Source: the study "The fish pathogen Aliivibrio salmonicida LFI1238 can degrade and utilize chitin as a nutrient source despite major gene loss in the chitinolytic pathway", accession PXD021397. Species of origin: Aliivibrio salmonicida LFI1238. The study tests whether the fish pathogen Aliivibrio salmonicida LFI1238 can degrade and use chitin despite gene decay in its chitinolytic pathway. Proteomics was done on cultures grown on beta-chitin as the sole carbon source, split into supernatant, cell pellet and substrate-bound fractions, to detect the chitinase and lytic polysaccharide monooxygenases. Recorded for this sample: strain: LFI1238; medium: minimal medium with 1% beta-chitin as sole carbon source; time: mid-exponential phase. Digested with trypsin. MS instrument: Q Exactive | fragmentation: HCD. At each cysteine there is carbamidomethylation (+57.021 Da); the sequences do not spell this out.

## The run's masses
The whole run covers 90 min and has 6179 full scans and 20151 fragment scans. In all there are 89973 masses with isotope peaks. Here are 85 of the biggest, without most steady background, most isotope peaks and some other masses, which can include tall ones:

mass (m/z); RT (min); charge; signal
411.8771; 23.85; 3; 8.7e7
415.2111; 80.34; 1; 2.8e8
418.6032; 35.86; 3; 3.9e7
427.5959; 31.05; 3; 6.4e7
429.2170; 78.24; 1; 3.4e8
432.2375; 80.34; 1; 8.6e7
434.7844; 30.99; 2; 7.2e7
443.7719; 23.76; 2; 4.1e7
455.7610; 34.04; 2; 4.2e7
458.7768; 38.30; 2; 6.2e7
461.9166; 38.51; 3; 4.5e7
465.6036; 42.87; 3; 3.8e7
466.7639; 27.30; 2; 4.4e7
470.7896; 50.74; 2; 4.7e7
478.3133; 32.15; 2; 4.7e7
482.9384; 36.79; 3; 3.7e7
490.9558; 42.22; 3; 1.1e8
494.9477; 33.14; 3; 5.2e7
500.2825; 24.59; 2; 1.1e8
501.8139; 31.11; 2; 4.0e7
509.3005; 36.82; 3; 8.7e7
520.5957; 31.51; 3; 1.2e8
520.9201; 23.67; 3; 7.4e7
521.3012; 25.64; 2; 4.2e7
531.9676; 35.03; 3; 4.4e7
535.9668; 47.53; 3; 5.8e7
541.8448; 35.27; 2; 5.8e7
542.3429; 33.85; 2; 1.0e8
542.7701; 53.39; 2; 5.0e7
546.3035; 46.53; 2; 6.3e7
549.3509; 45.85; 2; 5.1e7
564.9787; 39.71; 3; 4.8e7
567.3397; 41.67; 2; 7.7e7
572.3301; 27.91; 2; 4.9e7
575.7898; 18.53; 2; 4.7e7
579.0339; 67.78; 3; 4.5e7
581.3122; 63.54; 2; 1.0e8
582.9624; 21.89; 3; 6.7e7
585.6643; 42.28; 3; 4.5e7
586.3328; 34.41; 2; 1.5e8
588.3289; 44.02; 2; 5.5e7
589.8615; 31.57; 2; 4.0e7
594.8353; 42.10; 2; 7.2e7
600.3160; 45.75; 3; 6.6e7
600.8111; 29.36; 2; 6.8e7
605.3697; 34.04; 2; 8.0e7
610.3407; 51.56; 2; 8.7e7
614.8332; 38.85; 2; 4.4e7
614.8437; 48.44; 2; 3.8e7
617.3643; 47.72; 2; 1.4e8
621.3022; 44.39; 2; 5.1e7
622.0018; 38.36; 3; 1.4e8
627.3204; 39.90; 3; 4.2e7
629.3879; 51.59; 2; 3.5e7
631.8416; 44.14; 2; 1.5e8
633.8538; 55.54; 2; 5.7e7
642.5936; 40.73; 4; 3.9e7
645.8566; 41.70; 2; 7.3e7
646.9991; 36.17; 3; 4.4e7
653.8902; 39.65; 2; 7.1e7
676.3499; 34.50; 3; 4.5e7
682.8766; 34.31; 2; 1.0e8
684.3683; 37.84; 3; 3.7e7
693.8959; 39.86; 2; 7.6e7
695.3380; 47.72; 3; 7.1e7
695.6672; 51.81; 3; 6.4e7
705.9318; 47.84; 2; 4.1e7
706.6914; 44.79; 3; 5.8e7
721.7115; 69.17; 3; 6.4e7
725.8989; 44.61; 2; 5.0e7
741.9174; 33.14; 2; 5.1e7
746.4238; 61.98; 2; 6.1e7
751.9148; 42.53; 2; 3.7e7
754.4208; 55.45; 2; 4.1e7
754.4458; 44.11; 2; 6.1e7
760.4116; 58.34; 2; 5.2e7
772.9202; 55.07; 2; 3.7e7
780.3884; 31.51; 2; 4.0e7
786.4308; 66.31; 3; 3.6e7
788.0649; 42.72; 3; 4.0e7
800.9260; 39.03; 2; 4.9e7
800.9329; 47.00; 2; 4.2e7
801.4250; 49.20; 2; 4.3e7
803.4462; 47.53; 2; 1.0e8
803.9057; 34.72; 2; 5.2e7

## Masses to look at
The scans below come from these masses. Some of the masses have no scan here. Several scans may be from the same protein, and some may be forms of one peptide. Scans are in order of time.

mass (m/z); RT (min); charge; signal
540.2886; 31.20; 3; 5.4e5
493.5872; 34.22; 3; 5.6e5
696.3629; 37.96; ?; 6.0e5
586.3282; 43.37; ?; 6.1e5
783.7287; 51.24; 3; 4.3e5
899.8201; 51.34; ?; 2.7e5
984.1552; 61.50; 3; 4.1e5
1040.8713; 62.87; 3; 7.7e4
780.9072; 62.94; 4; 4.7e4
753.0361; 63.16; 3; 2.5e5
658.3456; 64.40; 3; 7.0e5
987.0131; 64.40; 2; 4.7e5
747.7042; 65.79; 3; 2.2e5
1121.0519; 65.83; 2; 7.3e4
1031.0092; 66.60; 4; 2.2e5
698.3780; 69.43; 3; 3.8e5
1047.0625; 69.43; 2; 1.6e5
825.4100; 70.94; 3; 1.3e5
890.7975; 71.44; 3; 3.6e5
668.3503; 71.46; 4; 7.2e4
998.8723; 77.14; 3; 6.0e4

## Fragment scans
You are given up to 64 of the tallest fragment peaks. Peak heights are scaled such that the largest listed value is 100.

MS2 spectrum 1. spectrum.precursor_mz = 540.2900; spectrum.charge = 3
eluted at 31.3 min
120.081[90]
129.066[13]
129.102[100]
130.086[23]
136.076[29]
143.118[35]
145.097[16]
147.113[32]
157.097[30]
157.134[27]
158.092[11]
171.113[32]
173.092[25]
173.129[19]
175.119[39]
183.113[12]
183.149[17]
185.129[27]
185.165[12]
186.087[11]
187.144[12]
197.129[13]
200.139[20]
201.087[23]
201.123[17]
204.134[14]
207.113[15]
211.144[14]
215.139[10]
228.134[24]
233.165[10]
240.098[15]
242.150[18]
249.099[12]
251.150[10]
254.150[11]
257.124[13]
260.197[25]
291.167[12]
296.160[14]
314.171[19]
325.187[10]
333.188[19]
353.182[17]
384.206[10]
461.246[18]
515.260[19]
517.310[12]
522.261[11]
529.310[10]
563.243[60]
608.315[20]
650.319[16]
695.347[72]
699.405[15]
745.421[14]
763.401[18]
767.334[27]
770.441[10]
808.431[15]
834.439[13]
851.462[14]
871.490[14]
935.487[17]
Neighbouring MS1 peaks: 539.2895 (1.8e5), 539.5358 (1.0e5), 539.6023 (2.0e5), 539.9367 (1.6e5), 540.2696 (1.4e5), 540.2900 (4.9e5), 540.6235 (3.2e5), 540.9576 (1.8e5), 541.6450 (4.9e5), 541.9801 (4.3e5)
Peptide matches:
1. LAELQQQISFQSAR	99%
What each peak is: y1 175.119 | y3 333.188 | y4 461.246 | y5 608.315 | y6 695.347 | y7 808.431 | b2 185.129 | b3 314.171 | y1-NH3 158.092 | b3-H2O 296.160 | a2 157.134 | immonium F 120.081

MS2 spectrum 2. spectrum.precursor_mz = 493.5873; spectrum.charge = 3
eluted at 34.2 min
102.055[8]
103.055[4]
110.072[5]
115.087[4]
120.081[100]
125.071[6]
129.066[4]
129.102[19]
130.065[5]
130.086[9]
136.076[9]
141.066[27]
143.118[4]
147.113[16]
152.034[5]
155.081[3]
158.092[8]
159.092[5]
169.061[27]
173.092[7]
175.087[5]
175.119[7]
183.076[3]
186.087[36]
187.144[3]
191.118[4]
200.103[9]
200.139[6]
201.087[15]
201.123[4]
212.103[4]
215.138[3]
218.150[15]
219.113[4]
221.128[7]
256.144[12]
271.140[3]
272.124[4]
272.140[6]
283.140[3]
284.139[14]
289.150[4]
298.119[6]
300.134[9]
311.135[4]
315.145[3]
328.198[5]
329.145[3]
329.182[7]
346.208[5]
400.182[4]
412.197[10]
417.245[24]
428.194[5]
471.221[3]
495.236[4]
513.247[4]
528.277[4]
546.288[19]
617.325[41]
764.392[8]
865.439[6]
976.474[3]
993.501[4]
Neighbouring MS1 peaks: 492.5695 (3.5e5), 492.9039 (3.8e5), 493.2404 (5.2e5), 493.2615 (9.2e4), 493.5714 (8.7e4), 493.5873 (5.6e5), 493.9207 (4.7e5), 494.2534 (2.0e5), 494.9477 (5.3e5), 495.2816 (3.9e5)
Peptide matches: unidentified

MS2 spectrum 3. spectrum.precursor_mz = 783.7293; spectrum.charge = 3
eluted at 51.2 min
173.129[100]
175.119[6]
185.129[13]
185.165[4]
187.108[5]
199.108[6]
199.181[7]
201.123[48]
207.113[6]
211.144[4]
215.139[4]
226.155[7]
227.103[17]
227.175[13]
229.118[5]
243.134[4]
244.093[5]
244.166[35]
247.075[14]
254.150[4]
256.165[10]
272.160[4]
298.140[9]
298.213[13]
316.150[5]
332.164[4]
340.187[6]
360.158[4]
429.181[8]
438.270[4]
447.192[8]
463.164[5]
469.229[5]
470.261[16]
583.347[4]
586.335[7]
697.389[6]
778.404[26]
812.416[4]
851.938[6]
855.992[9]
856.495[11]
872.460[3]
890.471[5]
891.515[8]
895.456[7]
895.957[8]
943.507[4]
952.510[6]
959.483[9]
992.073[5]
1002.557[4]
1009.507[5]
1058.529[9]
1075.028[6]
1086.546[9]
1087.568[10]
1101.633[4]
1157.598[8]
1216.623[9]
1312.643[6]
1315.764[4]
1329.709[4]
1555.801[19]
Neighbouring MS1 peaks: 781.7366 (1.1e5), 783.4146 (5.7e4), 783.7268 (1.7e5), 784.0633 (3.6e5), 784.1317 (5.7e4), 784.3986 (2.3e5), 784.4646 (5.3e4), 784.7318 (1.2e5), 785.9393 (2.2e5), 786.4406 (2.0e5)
Peptide matches:
1. TVMDISFPEIEKFDNLPEPK	99%
What each peak is: y2 244.166 | y3^2 187.108 | y4 470.261 | y5 583.347 | y6 697.389 | y7 812.416 | y8 959.483 | y10 1216.623 | y11 1329.709 | y13 1555.801 | y13^2 778.404 | y14^2 851.938 | y15^2 895.456 | y17^2 1009.507 | y18^2 1075.028 | b2 201.123 | b3 332.164 | b4 447.192 | y2-H2O 226.155 | b4-H2O 429.181 | a2 173.129 | internal PE-CO 199.108 | internal LP 211.144 | internal EI-CO 215.139 | internal PE 227.103 | internal DI 229.118 | internal EI 243.134 | internal MD 247.075 | internal DIS-H2O 298.140 | internal DIS 316.150 | internal PEI 340.187 | internal MDI 360.158 | internal PEIE 469.229 | y15^2 iso1 895.957
Likely co-fragmented peptide: LAAISIAPIGQTIVDKEVASVVR/3 at m/z 784.13, with y1 175.119 | b2 185.129 | b3 256.165 | y9 1002.557 | y10 1101.633 | y12 1315.764

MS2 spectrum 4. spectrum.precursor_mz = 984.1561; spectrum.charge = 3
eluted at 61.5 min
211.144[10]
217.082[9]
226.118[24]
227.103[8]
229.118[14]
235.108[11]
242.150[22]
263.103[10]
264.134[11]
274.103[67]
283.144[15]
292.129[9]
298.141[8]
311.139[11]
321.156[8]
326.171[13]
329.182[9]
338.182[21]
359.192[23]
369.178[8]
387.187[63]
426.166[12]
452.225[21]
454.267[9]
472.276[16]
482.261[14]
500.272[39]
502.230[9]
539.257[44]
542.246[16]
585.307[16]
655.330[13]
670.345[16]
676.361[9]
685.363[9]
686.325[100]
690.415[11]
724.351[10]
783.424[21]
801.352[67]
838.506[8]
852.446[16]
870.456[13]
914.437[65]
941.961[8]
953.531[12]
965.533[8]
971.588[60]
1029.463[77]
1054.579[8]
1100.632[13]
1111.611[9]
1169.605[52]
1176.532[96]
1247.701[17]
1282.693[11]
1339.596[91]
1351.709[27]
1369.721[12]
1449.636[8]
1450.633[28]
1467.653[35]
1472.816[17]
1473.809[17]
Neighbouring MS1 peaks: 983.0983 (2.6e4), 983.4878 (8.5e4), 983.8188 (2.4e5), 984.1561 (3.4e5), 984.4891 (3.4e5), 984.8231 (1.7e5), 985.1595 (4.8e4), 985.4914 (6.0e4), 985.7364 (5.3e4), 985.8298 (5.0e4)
Peptide matches:
1. SADLIKPIDTDLSLQYFDLDFSNYR with an M+1 precursor	99%
What each peak is: y2 338.182 | y3 452.225 | y4 539.257 | y5 686.325 | y6 801.352 | y7 914.437 | y8 1029.463 | y9 1176.532 | y10 1339.596 | y11 1467.653 | b3 274.103 | b4 387.187 | b5 500.272 | b8 838.506 | b9 953.531 | b10 1054.579 | b11 1169.605 | b11^2 585.307 | b12 1282.693 | b13 1369.721 | b13^2 685.363 | y2-NH3 321.156 | y11-H2O 1449.636 | y11-NH3 1450.633 | b4-H2O 369.178 | b5-H2O 482.261 | b13-H2O 1351.709 | b13-H2O^2 676.361 | a4 359.192 | a5 472.276 | internal PI 211.144 | internal DT 217.082 | internal DL 229.118 | internal FS 235.108 | internal LQ 242.150 | internal FD 263.103 | internal QY-CO 264.134 | internal YF-CO 283.144 | internal QY 292.129 | internal YF 311.139 | internal PID 326.171 | internal SLQ 329.182 | internal YFD 426.166 | internal KPID 454.267 | internal PIDTD 542.246 | internal PIDTDL 655.330

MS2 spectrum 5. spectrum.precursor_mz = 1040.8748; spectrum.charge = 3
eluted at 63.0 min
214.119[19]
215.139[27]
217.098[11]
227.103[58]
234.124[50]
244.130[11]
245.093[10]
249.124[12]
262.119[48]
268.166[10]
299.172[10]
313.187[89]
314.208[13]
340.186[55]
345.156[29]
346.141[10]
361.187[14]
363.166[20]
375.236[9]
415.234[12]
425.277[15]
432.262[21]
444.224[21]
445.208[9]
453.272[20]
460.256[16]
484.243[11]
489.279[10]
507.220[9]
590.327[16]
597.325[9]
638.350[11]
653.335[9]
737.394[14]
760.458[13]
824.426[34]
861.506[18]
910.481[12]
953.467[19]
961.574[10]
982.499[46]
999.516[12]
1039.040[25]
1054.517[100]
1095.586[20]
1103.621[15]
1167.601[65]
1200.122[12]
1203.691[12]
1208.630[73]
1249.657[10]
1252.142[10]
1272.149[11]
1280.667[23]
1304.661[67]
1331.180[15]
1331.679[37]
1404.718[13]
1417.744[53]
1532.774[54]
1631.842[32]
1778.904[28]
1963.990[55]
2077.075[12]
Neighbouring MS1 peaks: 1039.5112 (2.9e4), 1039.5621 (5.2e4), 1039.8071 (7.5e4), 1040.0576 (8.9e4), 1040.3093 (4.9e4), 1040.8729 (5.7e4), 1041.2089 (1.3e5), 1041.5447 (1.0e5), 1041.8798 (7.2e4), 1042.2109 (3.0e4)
Peptide matches:
1. VVNFTGSPELIGQFVDLHITESFTNSLR	98%
What each peak is: y3 375.236 | y4 489.279 | y5 590.327 | y6 737.394 | y7 824.426 | y8 953.467 | y9 1054.517 | y10 1167.601 | y11 1304.661 | y12 1417.744 | y13 1532.774 | y14 1631.842 | y15 1778.904 | y17 1963.990 | y17^2 982.499 | y18 2077.075 | y18^2 1039.040 | y19^2 1095.586 | y21^2 1208.630 | y22^2 1252.142 | y23^2 1280.667 | y24^2 1331.180 | y25^2 1404.718 | b3 313.187 | b4 460.256 | y21-NH3^2 1200.122 | y23-NH3^2 1272.149 | a4 432.262 | internal VN 214.119 | internal IT 215.139 | internal PE 227.103 | internal NF-CO 234.124 | internal FT 249.124 | internal NF 262.119 | internal IGQ 299.172 | internal PEL 340.186 | internal NFT-H2O 345.156 | internal VNF 361.187 | internal NFT 363.166 | internal PELI 453.272 | internal PELIGQ 638.350 | y24^2 iso1 1331.679

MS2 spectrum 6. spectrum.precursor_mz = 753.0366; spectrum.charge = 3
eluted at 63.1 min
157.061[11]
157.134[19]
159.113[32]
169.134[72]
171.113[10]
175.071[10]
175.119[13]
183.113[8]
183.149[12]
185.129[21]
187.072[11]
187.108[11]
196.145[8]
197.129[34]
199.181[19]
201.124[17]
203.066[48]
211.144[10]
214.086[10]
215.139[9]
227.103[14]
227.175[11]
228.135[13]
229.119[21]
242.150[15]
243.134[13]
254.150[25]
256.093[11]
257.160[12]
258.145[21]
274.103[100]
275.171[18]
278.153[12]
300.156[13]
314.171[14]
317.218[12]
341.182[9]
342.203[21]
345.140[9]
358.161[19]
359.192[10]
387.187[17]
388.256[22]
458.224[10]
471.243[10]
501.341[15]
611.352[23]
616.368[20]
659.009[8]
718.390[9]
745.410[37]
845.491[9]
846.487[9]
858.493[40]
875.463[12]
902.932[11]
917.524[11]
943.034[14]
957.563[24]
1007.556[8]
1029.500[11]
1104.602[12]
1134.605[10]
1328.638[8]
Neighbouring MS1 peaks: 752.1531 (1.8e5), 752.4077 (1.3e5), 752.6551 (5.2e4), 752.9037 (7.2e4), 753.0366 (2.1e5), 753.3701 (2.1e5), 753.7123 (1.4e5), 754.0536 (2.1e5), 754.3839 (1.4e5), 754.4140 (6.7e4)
Peptide matches:
1. SDALASDSATSFM(ox)VIEDILQK	99%
What each peak is: y2 275.171 | y3 388.256 | y4 501.341 | y5 616.368 | y6 745.410 | y7 858.493 | y8 957.563 | y9 1104.602 | b2 203.066 | b3 274.103 | b4 387.187 | b5 458.224 | y2-H2O 257.160 | y2-NH3 258.145 | b3-H2O 256.093 | a2 175.071 | a4 359.192 | internal DAL 300.156 | internal VIE 342.203 | internal IED 358.161 | internal IEDI 471.243

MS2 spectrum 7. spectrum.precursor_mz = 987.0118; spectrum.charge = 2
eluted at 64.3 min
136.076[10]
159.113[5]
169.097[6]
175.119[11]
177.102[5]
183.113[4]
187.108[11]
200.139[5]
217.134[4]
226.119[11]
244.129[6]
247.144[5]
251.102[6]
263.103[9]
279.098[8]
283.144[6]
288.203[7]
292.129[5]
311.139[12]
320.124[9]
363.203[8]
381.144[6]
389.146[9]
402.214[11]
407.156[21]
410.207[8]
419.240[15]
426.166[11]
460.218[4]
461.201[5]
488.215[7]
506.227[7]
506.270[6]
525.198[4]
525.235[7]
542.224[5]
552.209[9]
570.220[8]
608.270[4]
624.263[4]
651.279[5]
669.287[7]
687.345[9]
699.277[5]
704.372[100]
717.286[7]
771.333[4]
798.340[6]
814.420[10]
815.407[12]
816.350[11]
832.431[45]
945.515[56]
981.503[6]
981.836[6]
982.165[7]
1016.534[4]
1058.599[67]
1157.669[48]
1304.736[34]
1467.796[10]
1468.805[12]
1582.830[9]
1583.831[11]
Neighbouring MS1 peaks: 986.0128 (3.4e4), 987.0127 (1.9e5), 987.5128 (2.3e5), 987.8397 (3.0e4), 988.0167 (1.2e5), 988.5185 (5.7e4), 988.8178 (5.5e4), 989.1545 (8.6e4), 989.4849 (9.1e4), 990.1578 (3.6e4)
Peptide matches:
1. VSGFDYFVLLQPTSPFR	99%
What each peak is: y1 175.119 | y3 419.240 | y4 506.270 | y6 704.372 | y7 832.431 | y8 945.515 | y9 1058.599 | y10 1157.669 | y11 1304.736 | y12 1467.796 | y13 1582.830 | b2 187.108 | b3 244.129 | b5 506.227 | b6 669.287 | b7 816.350 | y3-NH3 402.214 | y6-NH3 687.345 | y7-H2O 814.420 | y7-NH3 815.407 | b2-H2O 169.097 | b3-H2O 226.119 | b5-H2O 488.215 | b6-H2O 651.279 | b7-H2O 798.340 | a2 159.113 | internal FV 247.144 | internal DY-CO 251.102 | internal FD 263.103 | internal DY 279.098 | internal YF-CO 283.144 | internal SGF 292.129 | internal YF 311.139 | internal GFD 320.124 | internal SGFD 407.156 | internal YFV 410.207 | internal FDY 426.166 | internal DYFV 525.235 | immonium Y 136.076 | y12 iso1 1468.805 | y13 iso1 1583.831

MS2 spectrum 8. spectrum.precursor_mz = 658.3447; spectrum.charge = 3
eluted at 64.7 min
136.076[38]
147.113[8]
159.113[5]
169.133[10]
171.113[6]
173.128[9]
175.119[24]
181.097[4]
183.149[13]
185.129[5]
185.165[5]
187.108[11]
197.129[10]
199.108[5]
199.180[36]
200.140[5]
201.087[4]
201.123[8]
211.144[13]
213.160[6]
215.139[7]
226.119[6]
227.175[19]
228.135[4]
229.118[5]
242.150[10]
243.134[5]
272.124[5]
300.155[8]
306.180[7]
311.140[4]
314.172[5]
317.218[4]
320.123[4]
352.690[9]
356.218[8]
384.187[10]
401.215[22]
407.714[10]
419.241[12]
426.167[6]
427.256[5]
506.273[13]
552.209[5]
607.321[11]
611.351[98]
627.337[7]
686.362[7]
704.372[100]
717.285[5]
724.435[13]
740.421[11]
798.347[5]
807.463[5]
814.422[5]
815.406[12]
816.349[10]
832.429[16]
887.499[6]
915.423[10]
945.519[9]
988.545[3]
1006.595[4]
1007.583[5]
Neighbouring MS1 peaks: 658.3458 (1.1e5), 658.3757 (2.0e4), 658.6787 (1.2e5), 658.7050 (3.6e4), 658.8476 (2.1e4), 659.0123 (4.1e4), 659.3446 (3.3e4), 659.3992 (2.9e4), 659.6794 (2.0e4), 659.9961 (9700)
The same neutral mass as scan 7, in a different charge state and at about the same time. The peaks in common include that scan's b2, b7, y1, y3, y4, y6, y7 and y8.
Peptide matches:
1. VSGFDYFVLLQPTSPFR	99%
What each peak is: y1 175.119 | y3 419.241 | y4 506.273 | y5 607.321 | y6 704.372 | y6^2 352.690 | y7 832.429 | y8 945.519 | b2 187.108 | b7 816.349 | b8 915.423 | y6-H2O 686.362 | y7-H2O 814.422 | y7-NH3 815.406 | y7-H2O^2 407.714 | b3-H2O 226.119 | b7-H2O 798.347 | a2 159.113 | internal PT-CO 171.113 | internal PT-H2O 181.097 | internal VL-CO 185.165 | internal PT 199.108 | internal LL-CO 199.180 | internal VL 213.160 | internal LL 227.175 | internal LQ 242.150 | internal YF 311.140 | internal GFD 320.123 | internal FDY 426.167 | immonium Y 136.076

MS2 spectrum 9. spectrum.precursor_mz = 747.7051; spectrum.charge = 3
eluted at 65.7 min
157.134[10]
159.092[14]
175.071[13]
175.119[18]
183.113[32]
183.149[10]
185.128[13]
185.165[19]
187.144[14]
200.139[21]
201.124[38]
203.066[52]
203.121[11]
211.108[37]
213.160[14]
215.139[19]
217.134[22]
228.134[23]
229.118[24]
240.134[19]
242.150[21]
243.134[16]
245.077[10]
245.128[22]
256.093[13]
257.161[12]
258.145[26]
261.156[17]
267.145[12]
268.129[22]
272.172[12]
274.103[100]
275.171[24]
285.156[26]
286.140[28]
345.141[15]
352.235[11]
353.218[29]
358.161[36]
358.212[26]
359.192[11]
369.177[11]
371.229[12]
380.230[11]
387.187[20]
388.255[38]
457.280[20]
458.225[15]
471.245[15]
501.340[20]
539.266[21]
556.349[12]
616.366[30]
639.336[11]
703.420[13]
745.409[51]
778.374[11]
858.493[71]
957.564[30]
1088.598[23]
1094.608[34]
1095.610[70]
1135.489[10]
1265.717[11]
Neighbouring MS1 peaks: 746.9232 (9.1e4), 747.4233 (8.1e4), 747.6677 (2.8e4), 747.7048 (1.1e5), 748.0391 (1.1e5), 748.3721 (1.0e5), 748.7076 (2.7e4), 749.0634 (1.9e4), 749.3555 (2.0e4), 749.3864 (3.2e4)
Relative to scan 6, the neutral mass is about 15.99 Da lighter. Shared peaks include that scan's b5, y2, y3, y4, y5, y6, y7 and y8. Shifted by that mass: scan 6's y9 to 1088.598.
Peptide matches:
1. SDALASDSATSFMVIEDILQK	99%
What each peak is: y2 275.171 | y3 388.255 | y4 501.340 | y5 616.366 | y6 745.409 | y7 858.493 | y8 957.564 | y9 1088.598 | b2 203.066 | b3 274.103 | b4 387.187 | b5 458.225 | y2-H2O 257.161 | y2-NH3 258.145 | y3-NH3 371.229 | b3-H2O 256.093 | b4-H2O 369.177 | b12-H2O 1135.489 | a2 175.071 | a4 359.192 | internal IED 358.161 | internal IEDI 471.245

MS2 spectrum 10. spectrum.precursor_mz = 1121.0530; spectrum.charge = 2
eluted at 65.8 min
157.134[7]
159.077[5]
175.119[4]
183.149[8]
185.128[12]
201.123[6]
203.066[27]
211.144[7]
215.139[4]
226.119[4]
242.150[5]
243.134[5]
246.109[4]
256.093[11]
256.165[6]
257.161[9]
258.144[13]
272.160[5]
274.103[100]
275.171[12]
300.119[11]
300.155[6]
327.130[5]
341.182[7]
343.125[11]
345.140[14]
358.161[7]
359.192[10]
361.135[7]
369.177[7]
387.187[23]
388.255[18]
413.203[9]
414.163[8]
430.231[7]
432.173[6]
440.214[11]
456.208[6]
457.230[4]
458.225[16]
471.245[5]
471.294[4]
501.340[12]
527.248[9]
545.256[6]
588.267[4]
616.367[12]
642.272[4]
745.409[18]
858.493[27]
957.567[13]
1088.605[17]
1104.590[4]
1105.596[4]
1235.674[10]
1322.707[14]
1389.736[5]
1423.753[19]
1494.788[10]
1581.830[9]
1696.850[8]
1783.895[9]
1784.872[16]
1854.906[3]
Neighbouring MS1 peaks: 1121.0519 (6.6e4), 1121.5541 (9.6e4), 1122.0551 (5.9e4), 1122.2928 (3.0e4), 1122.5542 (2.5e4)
Same neutral mass as scan 9, at another charge and at about the same time. Recurring here: scan 9's y2, y3, y4, y5, y6, y7, y8 and y9.
Peptide matches:
1. SDALASDSATSFMVIEDILQK	99%
What each peak is: y2 275.171 | y3 388.255 | y4 501.340 | y5 616.367 | y6 745.409 | y7 858.493 | y8 957.567 | y9 1088.605 | y10 1235.674 | y11 1322.707 | y12 1423.753 | y13 1494.788 | y14 1581.830 | y15 1696.850 | y16 1783.895 | y17 1854.906 | b2 203.066 | b3 274.103 | b4 387.187 | b5 458.225 | b6 545.256 | y2-H2O 257.161 | y2-NH3 258.144 | b3-H2O 256.093 | b4-H2O 369.177 | b5-H2O 440.214 | b6-H2O 527.248 | b7-H2O 642.272 | a3 246.109 | a4 359.192 | a5 430.231 | internal AL-CO 157.134 | internal AS 159.077 | internal AL 185.128 | internal IE-CO 215.139 | internal LQ 242.150 | internal IE 243.134 | internal ALA 256.165 | internal LAS 272.160 | internal DAL 300.155 | internal IED 358.161 | internal ASDS 361.135 | internal VIED 457.230 | internal IEDI 471.245

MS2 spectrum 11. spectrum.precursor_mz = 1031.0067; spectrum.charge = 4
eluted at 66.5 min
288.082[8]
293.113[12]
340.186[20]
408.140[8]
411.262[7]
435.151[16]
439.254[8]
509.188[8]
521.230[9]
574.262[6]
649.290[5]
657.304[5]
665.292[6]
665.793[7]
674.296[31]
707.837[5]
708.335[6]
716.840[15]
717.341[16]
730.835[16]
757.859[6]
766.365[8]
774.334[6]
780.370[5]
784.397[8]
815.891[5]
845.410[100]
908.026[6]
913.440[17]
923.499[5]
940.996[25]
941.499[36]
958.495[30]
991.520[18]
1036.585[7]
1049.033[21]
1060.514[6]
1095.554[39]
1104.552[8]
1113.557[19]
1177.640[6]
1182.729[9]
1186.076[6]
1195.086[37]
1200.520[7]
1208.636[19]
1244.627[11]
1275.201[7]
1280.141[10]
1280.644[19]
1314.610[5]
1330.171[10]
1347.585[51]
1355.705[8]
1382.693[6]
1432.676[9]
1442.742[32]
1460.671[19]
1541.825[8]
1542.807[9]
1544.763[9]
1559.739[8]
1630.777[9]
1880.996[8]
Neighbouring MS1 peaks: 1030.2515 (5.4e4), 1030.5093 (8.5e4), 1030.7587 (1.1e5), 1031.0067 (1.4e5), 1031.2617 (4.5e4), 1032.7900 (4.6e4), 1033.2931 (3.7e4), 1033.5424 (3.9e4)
Peptide matches:
1. FTTSHPLEFGDDIVAVYEDTPELVSFLHLPVQSGSDR with an M+3 precursor	99%
What each peak is: y5 521.230 | y6 649.290 | y8 845.410 | y9 958.495 | y10 1095.554 | y11 1208.636 | y12 1355.705 | y13 1442.742 | y17 1880.996 | y17^2 940.996 | y18^2 991.520 | y19^2 1049.033 | y20^2 1113.557 | y21^2 1195.086 | y22^2 1244.627 | y23^2 1280.141 | b5 574.262 | b7 784.397 | b8 913.440 | b9 1060.514 | b12 1347.585 | b12^2 674.296 | b13 1460.671 | b13^2 730.835 | b14 1559.739 | b14^2 780.370 | b15 1630.777 | b15^2 815.891 | y20-H2O^2 1104.552 | y21-H2O^2 1186.076 | b12-H2O^2 665.292 | a13 1432.676 | internal GDD 288.082 | internal YE 293.113 | internal PLE 340.186 | internal YED 408.140 | internal FGDD 435.151 | internal PELV 439.254 | internal YEDT 509.188 | b12-H2O^2 iso1 665.793 | y17^2 iso1 941.499 | y23^2 iso1 1280.644

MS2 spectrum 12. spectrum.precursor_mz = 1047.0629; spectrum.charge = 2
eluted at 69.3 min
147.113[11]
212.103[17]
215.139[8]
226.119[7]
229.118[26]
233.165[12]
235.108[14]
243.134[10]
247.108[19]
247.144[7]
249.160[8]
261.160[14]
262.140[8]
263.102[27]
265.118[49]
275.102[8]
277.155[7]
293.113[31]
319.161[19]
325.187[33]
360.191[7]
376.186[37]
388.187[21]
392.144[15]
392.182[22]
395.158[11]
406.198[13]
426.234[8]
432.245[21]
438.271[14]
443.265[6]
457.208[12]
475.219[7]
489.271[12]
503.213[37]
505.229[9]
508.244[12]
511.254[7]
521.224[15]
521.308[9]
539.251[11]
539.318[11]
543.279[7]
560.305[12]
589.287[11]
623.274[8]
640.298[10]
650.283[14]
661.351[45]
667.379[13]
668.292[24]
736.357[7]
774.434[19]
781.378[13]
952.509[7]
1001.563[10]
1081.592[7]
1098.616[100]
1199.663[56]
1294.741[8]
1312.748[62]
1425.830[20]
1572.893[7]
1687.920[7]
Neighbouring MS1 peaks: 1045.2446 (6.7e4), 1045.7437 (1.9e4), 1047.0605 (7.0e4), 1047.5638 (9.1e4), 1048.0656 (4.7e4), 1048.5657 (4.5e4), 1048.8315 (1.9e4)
Peptide matches:
1. EYLDFILTPNLLTQLGDK	99%
What each peak is: y1 147.113 | y2 262.140 | y3 319.161 | y4 432.245 | y5 560.305 | y6 661.351 | y7 774.434 | y9 1001.563 | y10 1098.616 | y11 1199.663 | y12 1312.748 | y13 1425.830 | y14 1572.893 | y15 1687.920 | b2 293.113 | b3 406.198 | b4 521.224 | b5 668.292 | b6 781.378 | y5-NH3 543.279 | y10-NH3 1081.592 | y12-H2O 1294.741 | b2-H2O 275.102 | b3-H2O 388.187 | b4-H2O 503.213 | b5-H2O 650.283 | a2 265.118 | a5 640.298 | internal PN 212.103 | internal LT 215.139 | internal LD 229.118 | internal FI-CO 233.165 | internal DF-CO 235.108 | internal YL-CO 249.160 | internal FI 261.160 | internal DF 263.102 | internal YL 277.155 | internal PNL 325.187 | internal LDF 376.186 | internal YLD 392.182 | internal LTPN 426.234 | internal PNLL 438.271 | internal LDFI 489.271 | internal YLDF 539.251 | internal PNLLT 539.318 | internal PNLLTQ 667.379

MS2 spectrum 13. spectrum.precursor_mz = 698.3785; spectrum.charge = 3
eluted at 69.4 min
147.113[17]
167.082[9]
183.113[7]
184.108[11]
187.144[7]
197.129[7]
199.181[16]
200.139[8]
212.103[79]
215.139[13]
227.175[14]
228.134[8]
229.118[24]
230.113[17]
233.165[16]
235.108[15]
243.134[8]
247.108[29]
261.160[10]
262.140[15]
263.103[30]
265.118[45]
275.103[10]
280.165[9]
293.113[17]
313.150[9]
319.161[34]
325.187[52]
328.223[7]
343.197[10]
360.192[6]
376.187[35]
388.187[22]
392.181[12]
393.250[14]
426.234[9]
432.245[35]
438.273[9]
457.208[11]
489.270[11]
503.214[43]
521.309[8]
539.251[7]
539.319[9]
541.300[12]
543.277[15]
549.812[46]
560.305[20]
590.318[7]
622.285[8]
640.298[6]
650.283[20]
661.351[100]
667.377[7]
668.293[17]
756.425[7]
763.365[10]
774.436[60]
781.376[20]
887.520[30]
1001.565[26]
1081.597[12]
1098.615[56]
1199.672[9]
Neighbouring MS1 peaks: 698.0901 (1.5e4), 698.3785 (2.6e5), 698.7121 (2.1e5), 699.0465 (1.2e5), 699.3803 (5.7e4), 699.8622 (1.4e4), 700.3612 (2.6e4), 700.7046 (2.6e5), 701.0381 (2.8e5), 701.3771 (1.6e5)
The same neutral mass as scan 12, at another charge and at about the same time. The peaks in common include that scan's y3, y4, y5, y6, y7, y9, y10 and y11.
Peptide matches:
1. EYLDFILTPNLLTQLGDK	99%
What each peak is: y1 147.113 | y2 262.140 | y3 319.161 | y4 432.245 | y5 560.305 | y6 661.351 | y7 774.436 | y8 887.520 | y9 1001.565 | y10 1098.615 | y10^2 549.812 | y11 1199.672 | b2 293.113 | b5 668.293 | b6 781.376 | y5-NH3 543.277 | y7-H2O 756.425 | y10-NH3 1081.597 | y10-NH3^2 541.300 | b2-H2O 275.103 | b3-H2O 388.187 | b4-H2O 503.214 | b5-H2O 650.283 | b6-H2O 763.365 | a2 265.118 | a5 640.298 | internal PN-CO 184.108 | internal LT-CO 187.144 | internal LT-H2O 197.129 | internal IL-CO 199.181 | internal NL-CO 200.139 | internal PN 212.103 | internal LT 215.139 | internal IL 227.175 | internal NL 228.134 | internal LD 229.118 | internal TQ 230.113 | internal FI-CO 233.165 | internal DF-CO 235.108 | internal FI 261.160 | internal DF 263.103 | internal TPN 313.150 | internal PNL 325.187 | internal ILT 328.223 | internal LTQ 343.197 | internal LDF 376.187 | internal YLD 392.181 | internal LTPN 426.234 | internal PNLL 438.273 | internal LDFI 489.270 | internal YLDF 539.251 | internal PNLLT 539.319 | internal PNLLTQ 667.377

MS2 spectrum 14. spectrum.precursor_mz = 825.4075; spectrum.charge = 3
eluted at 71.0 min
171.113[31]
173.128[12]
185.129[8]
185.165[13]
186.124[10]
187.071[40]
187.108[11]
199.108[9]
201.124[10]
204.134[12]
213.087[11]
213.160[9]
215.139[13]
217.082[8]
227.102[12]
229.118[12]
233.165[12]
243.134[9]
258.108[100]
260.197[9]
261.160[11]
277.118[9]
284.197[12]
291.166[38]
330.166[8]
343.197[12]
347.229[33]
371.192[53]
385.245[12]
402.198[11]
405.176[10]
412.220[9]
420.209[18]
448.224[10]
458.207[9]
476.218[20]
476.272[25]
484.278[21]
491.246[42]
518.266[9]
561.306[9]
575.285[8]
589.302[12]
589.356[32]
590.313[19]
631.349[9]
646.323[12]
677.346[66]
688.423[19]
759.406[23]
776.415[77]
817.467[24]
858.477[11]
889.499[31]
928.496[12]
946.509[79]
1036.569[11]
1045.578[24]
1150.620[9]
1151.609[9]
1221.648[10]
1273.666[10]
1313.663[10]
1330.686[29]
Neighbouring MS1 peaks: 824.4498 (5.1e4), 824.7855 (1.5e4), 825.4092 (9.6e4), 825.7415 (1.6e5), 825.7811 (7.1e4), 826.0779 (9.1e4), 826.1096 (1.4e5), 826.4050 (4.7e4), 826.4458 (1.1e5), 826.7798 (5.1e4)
Peptide matches:
1. DAALLFEQSDYANFLVSVAESGK	99%
What each peak is: y2 204.134 | y3 291.166 | y4 420.209 | y5 491.246 | y6 590.313 | y7 677.346 | y8 776.415 | y9 889.499 | y10 1036.569 | y11 1150.620 | y12 1221.648 | b2 187.071 | b3 258.108 | b4 371.192 | b5 484.278 | b6 631.349 | y2-H2O 186.124 | y2-NH3 187.108 | y4-H2O 402.198 | a4 343.197 | internal AL 185.129 | internal LV-CO 185.165 | internal LV 213.160 | internal ES 217.082 | internal LF-CO 233.165 | internal LF 261.160 | internal FE 277.118 | internal FEQ 405.176
Likely co-fragmented peptide: AVITGM(ox)GIVSSIGNNVEEVLESLK/3 at m/z 825.77, with b2 171.113 | y2 260.197 | b3 284.197 | y3 347.229 | b4 385.245 | y4 476.272 | b6 589.302 | y5 589.356 | b7 646.323 | y6 688.423 | b8 759.406 | y7 817.467 | b9 858.477 | y8 946.509 | y9 1045.578 | y11 1273.666 | y12 1330.686

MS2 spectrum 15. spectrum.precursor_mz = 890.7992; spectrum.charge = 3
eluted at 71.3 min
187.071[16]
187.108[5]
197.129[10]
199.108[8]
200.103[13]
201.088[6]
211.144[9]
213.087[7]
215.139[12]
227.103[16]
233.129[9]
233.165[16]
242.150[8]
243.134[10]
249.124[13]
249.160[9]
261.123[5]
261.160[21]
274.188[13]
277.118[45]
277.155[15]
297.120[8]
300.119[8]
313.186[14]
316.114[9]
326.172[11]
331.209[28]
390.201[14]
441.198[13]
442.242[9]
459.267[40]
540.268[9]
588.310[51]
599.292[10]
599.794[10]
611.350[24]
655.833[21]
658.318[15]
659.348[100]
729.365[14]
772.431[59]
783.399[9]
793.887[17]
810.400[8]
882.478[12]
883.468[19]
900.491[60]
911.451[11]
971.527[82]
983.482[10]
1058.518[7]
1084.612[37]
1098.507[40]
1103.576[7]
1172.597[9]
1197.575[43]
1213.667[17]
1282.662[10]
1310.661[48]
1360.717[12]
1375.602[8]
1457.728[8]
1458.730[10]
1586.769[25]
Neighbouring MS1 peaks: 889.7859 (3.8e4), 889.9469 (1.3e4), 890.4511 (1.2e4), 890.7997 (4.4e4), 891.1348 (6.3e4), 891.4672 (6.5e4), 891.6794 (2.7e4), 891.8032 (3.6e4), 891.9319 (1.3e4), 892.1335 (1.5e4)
Peptide matches:
1. GEEVSRPLDDVLFEIAQLAEQGVR	99%
What each peak is: y2 274.188 | y3 331.209 | y4 459.267 | y5 588.310 | y6 659.348 | y7 772.431 | y8 900.491 | y9 971.527 | y10 1084.612 | y12 1360.717 | b2 187.071 | b3 316.114 | b6 658.318 | b9 983.482 | b10 1098.507 | b11 1197.575 | b11^2 599.292 | b12 1310.661 | b12^2 655.833 | b13 1457.728 | b13^2 729.365 | b14 1586.769 | b14^2 793.887 | y4-NH3 442.242 | y8-H2O 882.478 | y8-NH3 883.468 | a12 1282.662 | internal VS 187.108 | internal AQ 200.103 | internal AE 201.088 | internal PL 211.144 | internal EI-CO 215.139 | internal LF-CO 233.165 | internal QL 242.150 | internal EI 243.134 | internal FE-CO 249.124 | internal LF 261.160 | internal FE 277.118 | internal IAQ 313.186 | internal PLD 326.172 | internal LFE 390.201 | internal PLDD 441.198 | internal PLDDV 540.268 | b11^2 iso1 599.794 | b13 iso1 1458.730

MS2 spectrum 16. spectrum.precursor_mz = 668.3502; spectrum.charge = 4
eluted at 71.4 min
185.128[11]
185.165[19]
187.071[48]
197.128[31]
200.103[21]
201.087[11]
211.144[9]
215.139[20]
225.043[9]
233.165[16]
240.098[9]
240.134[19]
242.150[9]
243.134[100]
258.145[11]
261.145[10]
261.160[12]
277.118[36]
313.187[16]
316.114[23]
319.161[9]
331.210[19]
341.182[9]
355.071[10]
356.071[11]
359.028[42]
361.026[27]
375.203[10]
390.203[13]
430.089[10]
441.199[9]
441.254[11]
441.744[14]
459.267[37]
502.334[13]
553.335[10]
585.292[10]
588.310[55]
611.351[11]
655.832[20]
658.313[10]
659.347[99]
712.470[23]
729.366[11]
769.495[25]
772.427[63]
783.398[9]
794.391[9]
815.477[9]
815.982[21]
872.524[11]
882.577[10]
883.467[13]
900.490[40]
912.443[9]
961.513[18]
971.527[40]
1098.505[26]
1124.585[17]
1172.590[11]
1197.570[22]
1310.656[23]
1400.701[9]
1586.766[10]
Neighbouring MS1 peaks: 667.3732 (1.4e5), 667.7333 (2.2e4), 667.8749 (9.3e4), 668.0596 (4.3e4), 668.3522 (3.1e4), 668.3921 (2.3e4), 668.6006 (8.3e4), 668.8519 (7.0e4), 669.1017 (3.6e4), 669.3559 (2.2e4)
The same neutral mass as scan 15, in a different charge state and at about the same time. The peaks in common include that scan's b14, y3, y4, y5, y6, y7, y8 and y9.
Peptide matches:
1. GEEVSRPLDDVLFEIAQLAEQGVR	99%
What each peak is: y3 331.210 | y4 459.267 | y5 588.310 | y6 659.347 | y7 772.427 | y8 900.490 | y9 971.527 | b2 187.071 | b3 316.114 | b6 658.313 | b10 1098.505 | b11 1197.570 | b12 1310.656 | b12^2 655.832 | b13^2 729.366 | b14 1586.766 | y4-H2O 441.254 | y8-NH3 883.467 | y8-H2O^2 441.744 | internal IA 185.128 | internal AQ 200.103 | internal AE 201.087 | internal PL 211.144 | internal EI-CO 215.139 | internal LF-CO 233.165 | internal QL 242.150 | internal EI 243.134 | internal LF 261.160 | internal FE 277.118 | internal IAQ 313.187 | internal LFE 390.203 | internal PLDD 441.199

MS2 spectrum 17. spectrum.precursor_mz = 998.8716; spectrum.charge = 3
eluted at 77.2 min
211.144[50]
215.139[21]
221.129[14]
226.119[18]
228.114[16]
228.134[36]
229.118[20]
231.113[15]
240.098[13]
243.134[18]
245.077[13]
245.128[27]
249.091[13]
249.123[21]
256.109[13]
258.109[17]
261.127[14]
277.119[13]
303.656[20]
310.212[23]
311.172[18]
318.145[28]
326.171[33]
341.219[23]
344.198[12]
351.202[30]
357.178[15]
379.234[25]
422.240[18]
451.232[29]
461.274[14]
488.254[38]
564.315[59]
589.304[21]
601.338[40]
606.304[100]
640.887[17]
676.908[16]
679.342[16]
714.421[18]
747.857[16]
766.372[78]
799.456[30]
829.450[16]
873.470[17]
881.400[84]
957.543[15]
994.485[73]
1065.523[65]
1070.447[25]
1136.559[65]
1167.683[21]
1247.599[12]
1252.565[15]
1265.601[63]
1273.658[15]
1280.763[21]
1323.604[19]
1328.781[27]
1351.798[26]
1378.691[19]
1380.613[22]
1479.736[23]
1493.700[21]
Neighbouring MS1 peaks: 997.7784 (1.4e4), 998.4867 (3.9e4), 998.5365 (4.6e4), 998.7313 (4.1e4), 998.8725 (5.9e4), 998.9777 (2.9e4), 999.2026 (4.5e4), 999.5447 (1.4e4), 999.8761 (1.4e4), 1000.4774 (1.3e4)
Peptide matches:
1. NILM(ox)LLDKPLIAYTIEAAIDSDIFER with an M+1 precursor	99%
What each peak is: y3 451.232 | y3^2 226.119 | y4 564.315 | y5 679.342 | y6 766.372 | y7 881.400 | y8 994.485 | y9 1065.523 | y10 1136.559 | y11 1265.601 | y12 1378.691 | y13 1479.736 | b2 228.134 | b3 341.219 | b4 488.254 | b5 601.338 | b6 714.421 | b7 829.450 | b8 957.543 | b10 1167.683 | b11 1280.763 | b11^2 640.887 | b12 1351.798 | y11-H2O 1247.599 | b14-H2O^2 799.456 | internal PL 211.144 | internal TI 215.139 | internal LD 229.118 | internal IE 243.134 | internal FE-CO 249.123 | internal LM(ox) 261.127 | internal FE 277.119 | internal LIAY 461.274

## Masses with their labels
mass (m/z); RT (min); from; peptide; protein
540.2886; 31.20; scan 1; LAELQQQISFQSAR; miaB
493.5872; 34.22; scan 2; unlabelled; -
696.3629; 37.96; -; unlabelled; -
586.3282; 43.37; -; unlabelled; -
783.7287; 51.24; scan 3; TVMDISFPEIEKFDNLPEPK; miaB
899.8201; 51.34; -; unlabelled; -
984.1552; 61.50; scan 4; SADLIKPIDTDLSLQYFDLDFSNYR with an M+1 precursor; neuA
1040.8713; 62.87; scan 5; VVNFTGSPELIGQFVDLHITESFTNSLR; miaB
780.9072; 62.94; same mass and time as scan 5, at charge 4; VVNFTGSPELIGQFVDLHITESFTNSLR; miaB
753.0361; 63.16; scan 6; SDALASDSATSFM(ox)VIEDILQK; neuA
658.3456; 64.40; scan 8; VSGFDYFVLLQPTSPFR; neuA
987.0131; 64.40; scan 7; VSGFDYFVLLQPTSPFR; neuA
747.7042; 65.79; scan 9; SDALASDSATSFMVIEDILQK; neuA
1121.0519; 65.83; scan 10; SDALASDSATSFMVIEDILQK; neuA
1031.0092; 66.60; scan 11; FTTSHPLEFGDDIVAVYEDTPELVSFLHLPVQSGSDR with an M+3 precursor; miaB
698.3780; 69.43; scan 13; EYLDFILTPNLLTQLGDK; neuA
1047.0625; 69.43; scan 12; EYLDFILTPNLLTQLGDK; neuA
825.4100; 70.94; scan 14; DAALLFEQSDYANFLVSVAESGK; neuA
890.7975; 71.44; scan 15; GEEVSRPLDDVLFEIAQLAEQGVR; miaB
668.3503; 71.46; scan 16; GEEVSRPLDDVLFEIAQLAEQGVR; miaB
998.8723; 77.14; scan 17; NILM(ox)LLDKPLIAYTIEAAIDSDIFER with an M+1 precursor; neuA

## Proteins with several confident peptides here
- Scans 1, 3, 5, 11, 15 and 16: 5 peptides of tRNA-2-methylthio-N(6)-dimethylallyladenosine synthase (miaB, B6EIN8). These scans cover residues 124-143, 171-194, 236-272, 362-375 and 409-436 of its 474 residues.
- Scans 4, 6, 7, 8, 9, 10, 12, 13, 14 and 17: 6 peptides of N-acylneuraminate cytidylyltransferase (neuA, B6EHC0). These scans cover residues 22-47, 72-109, 116-163 and 284-301 of its 417 residues.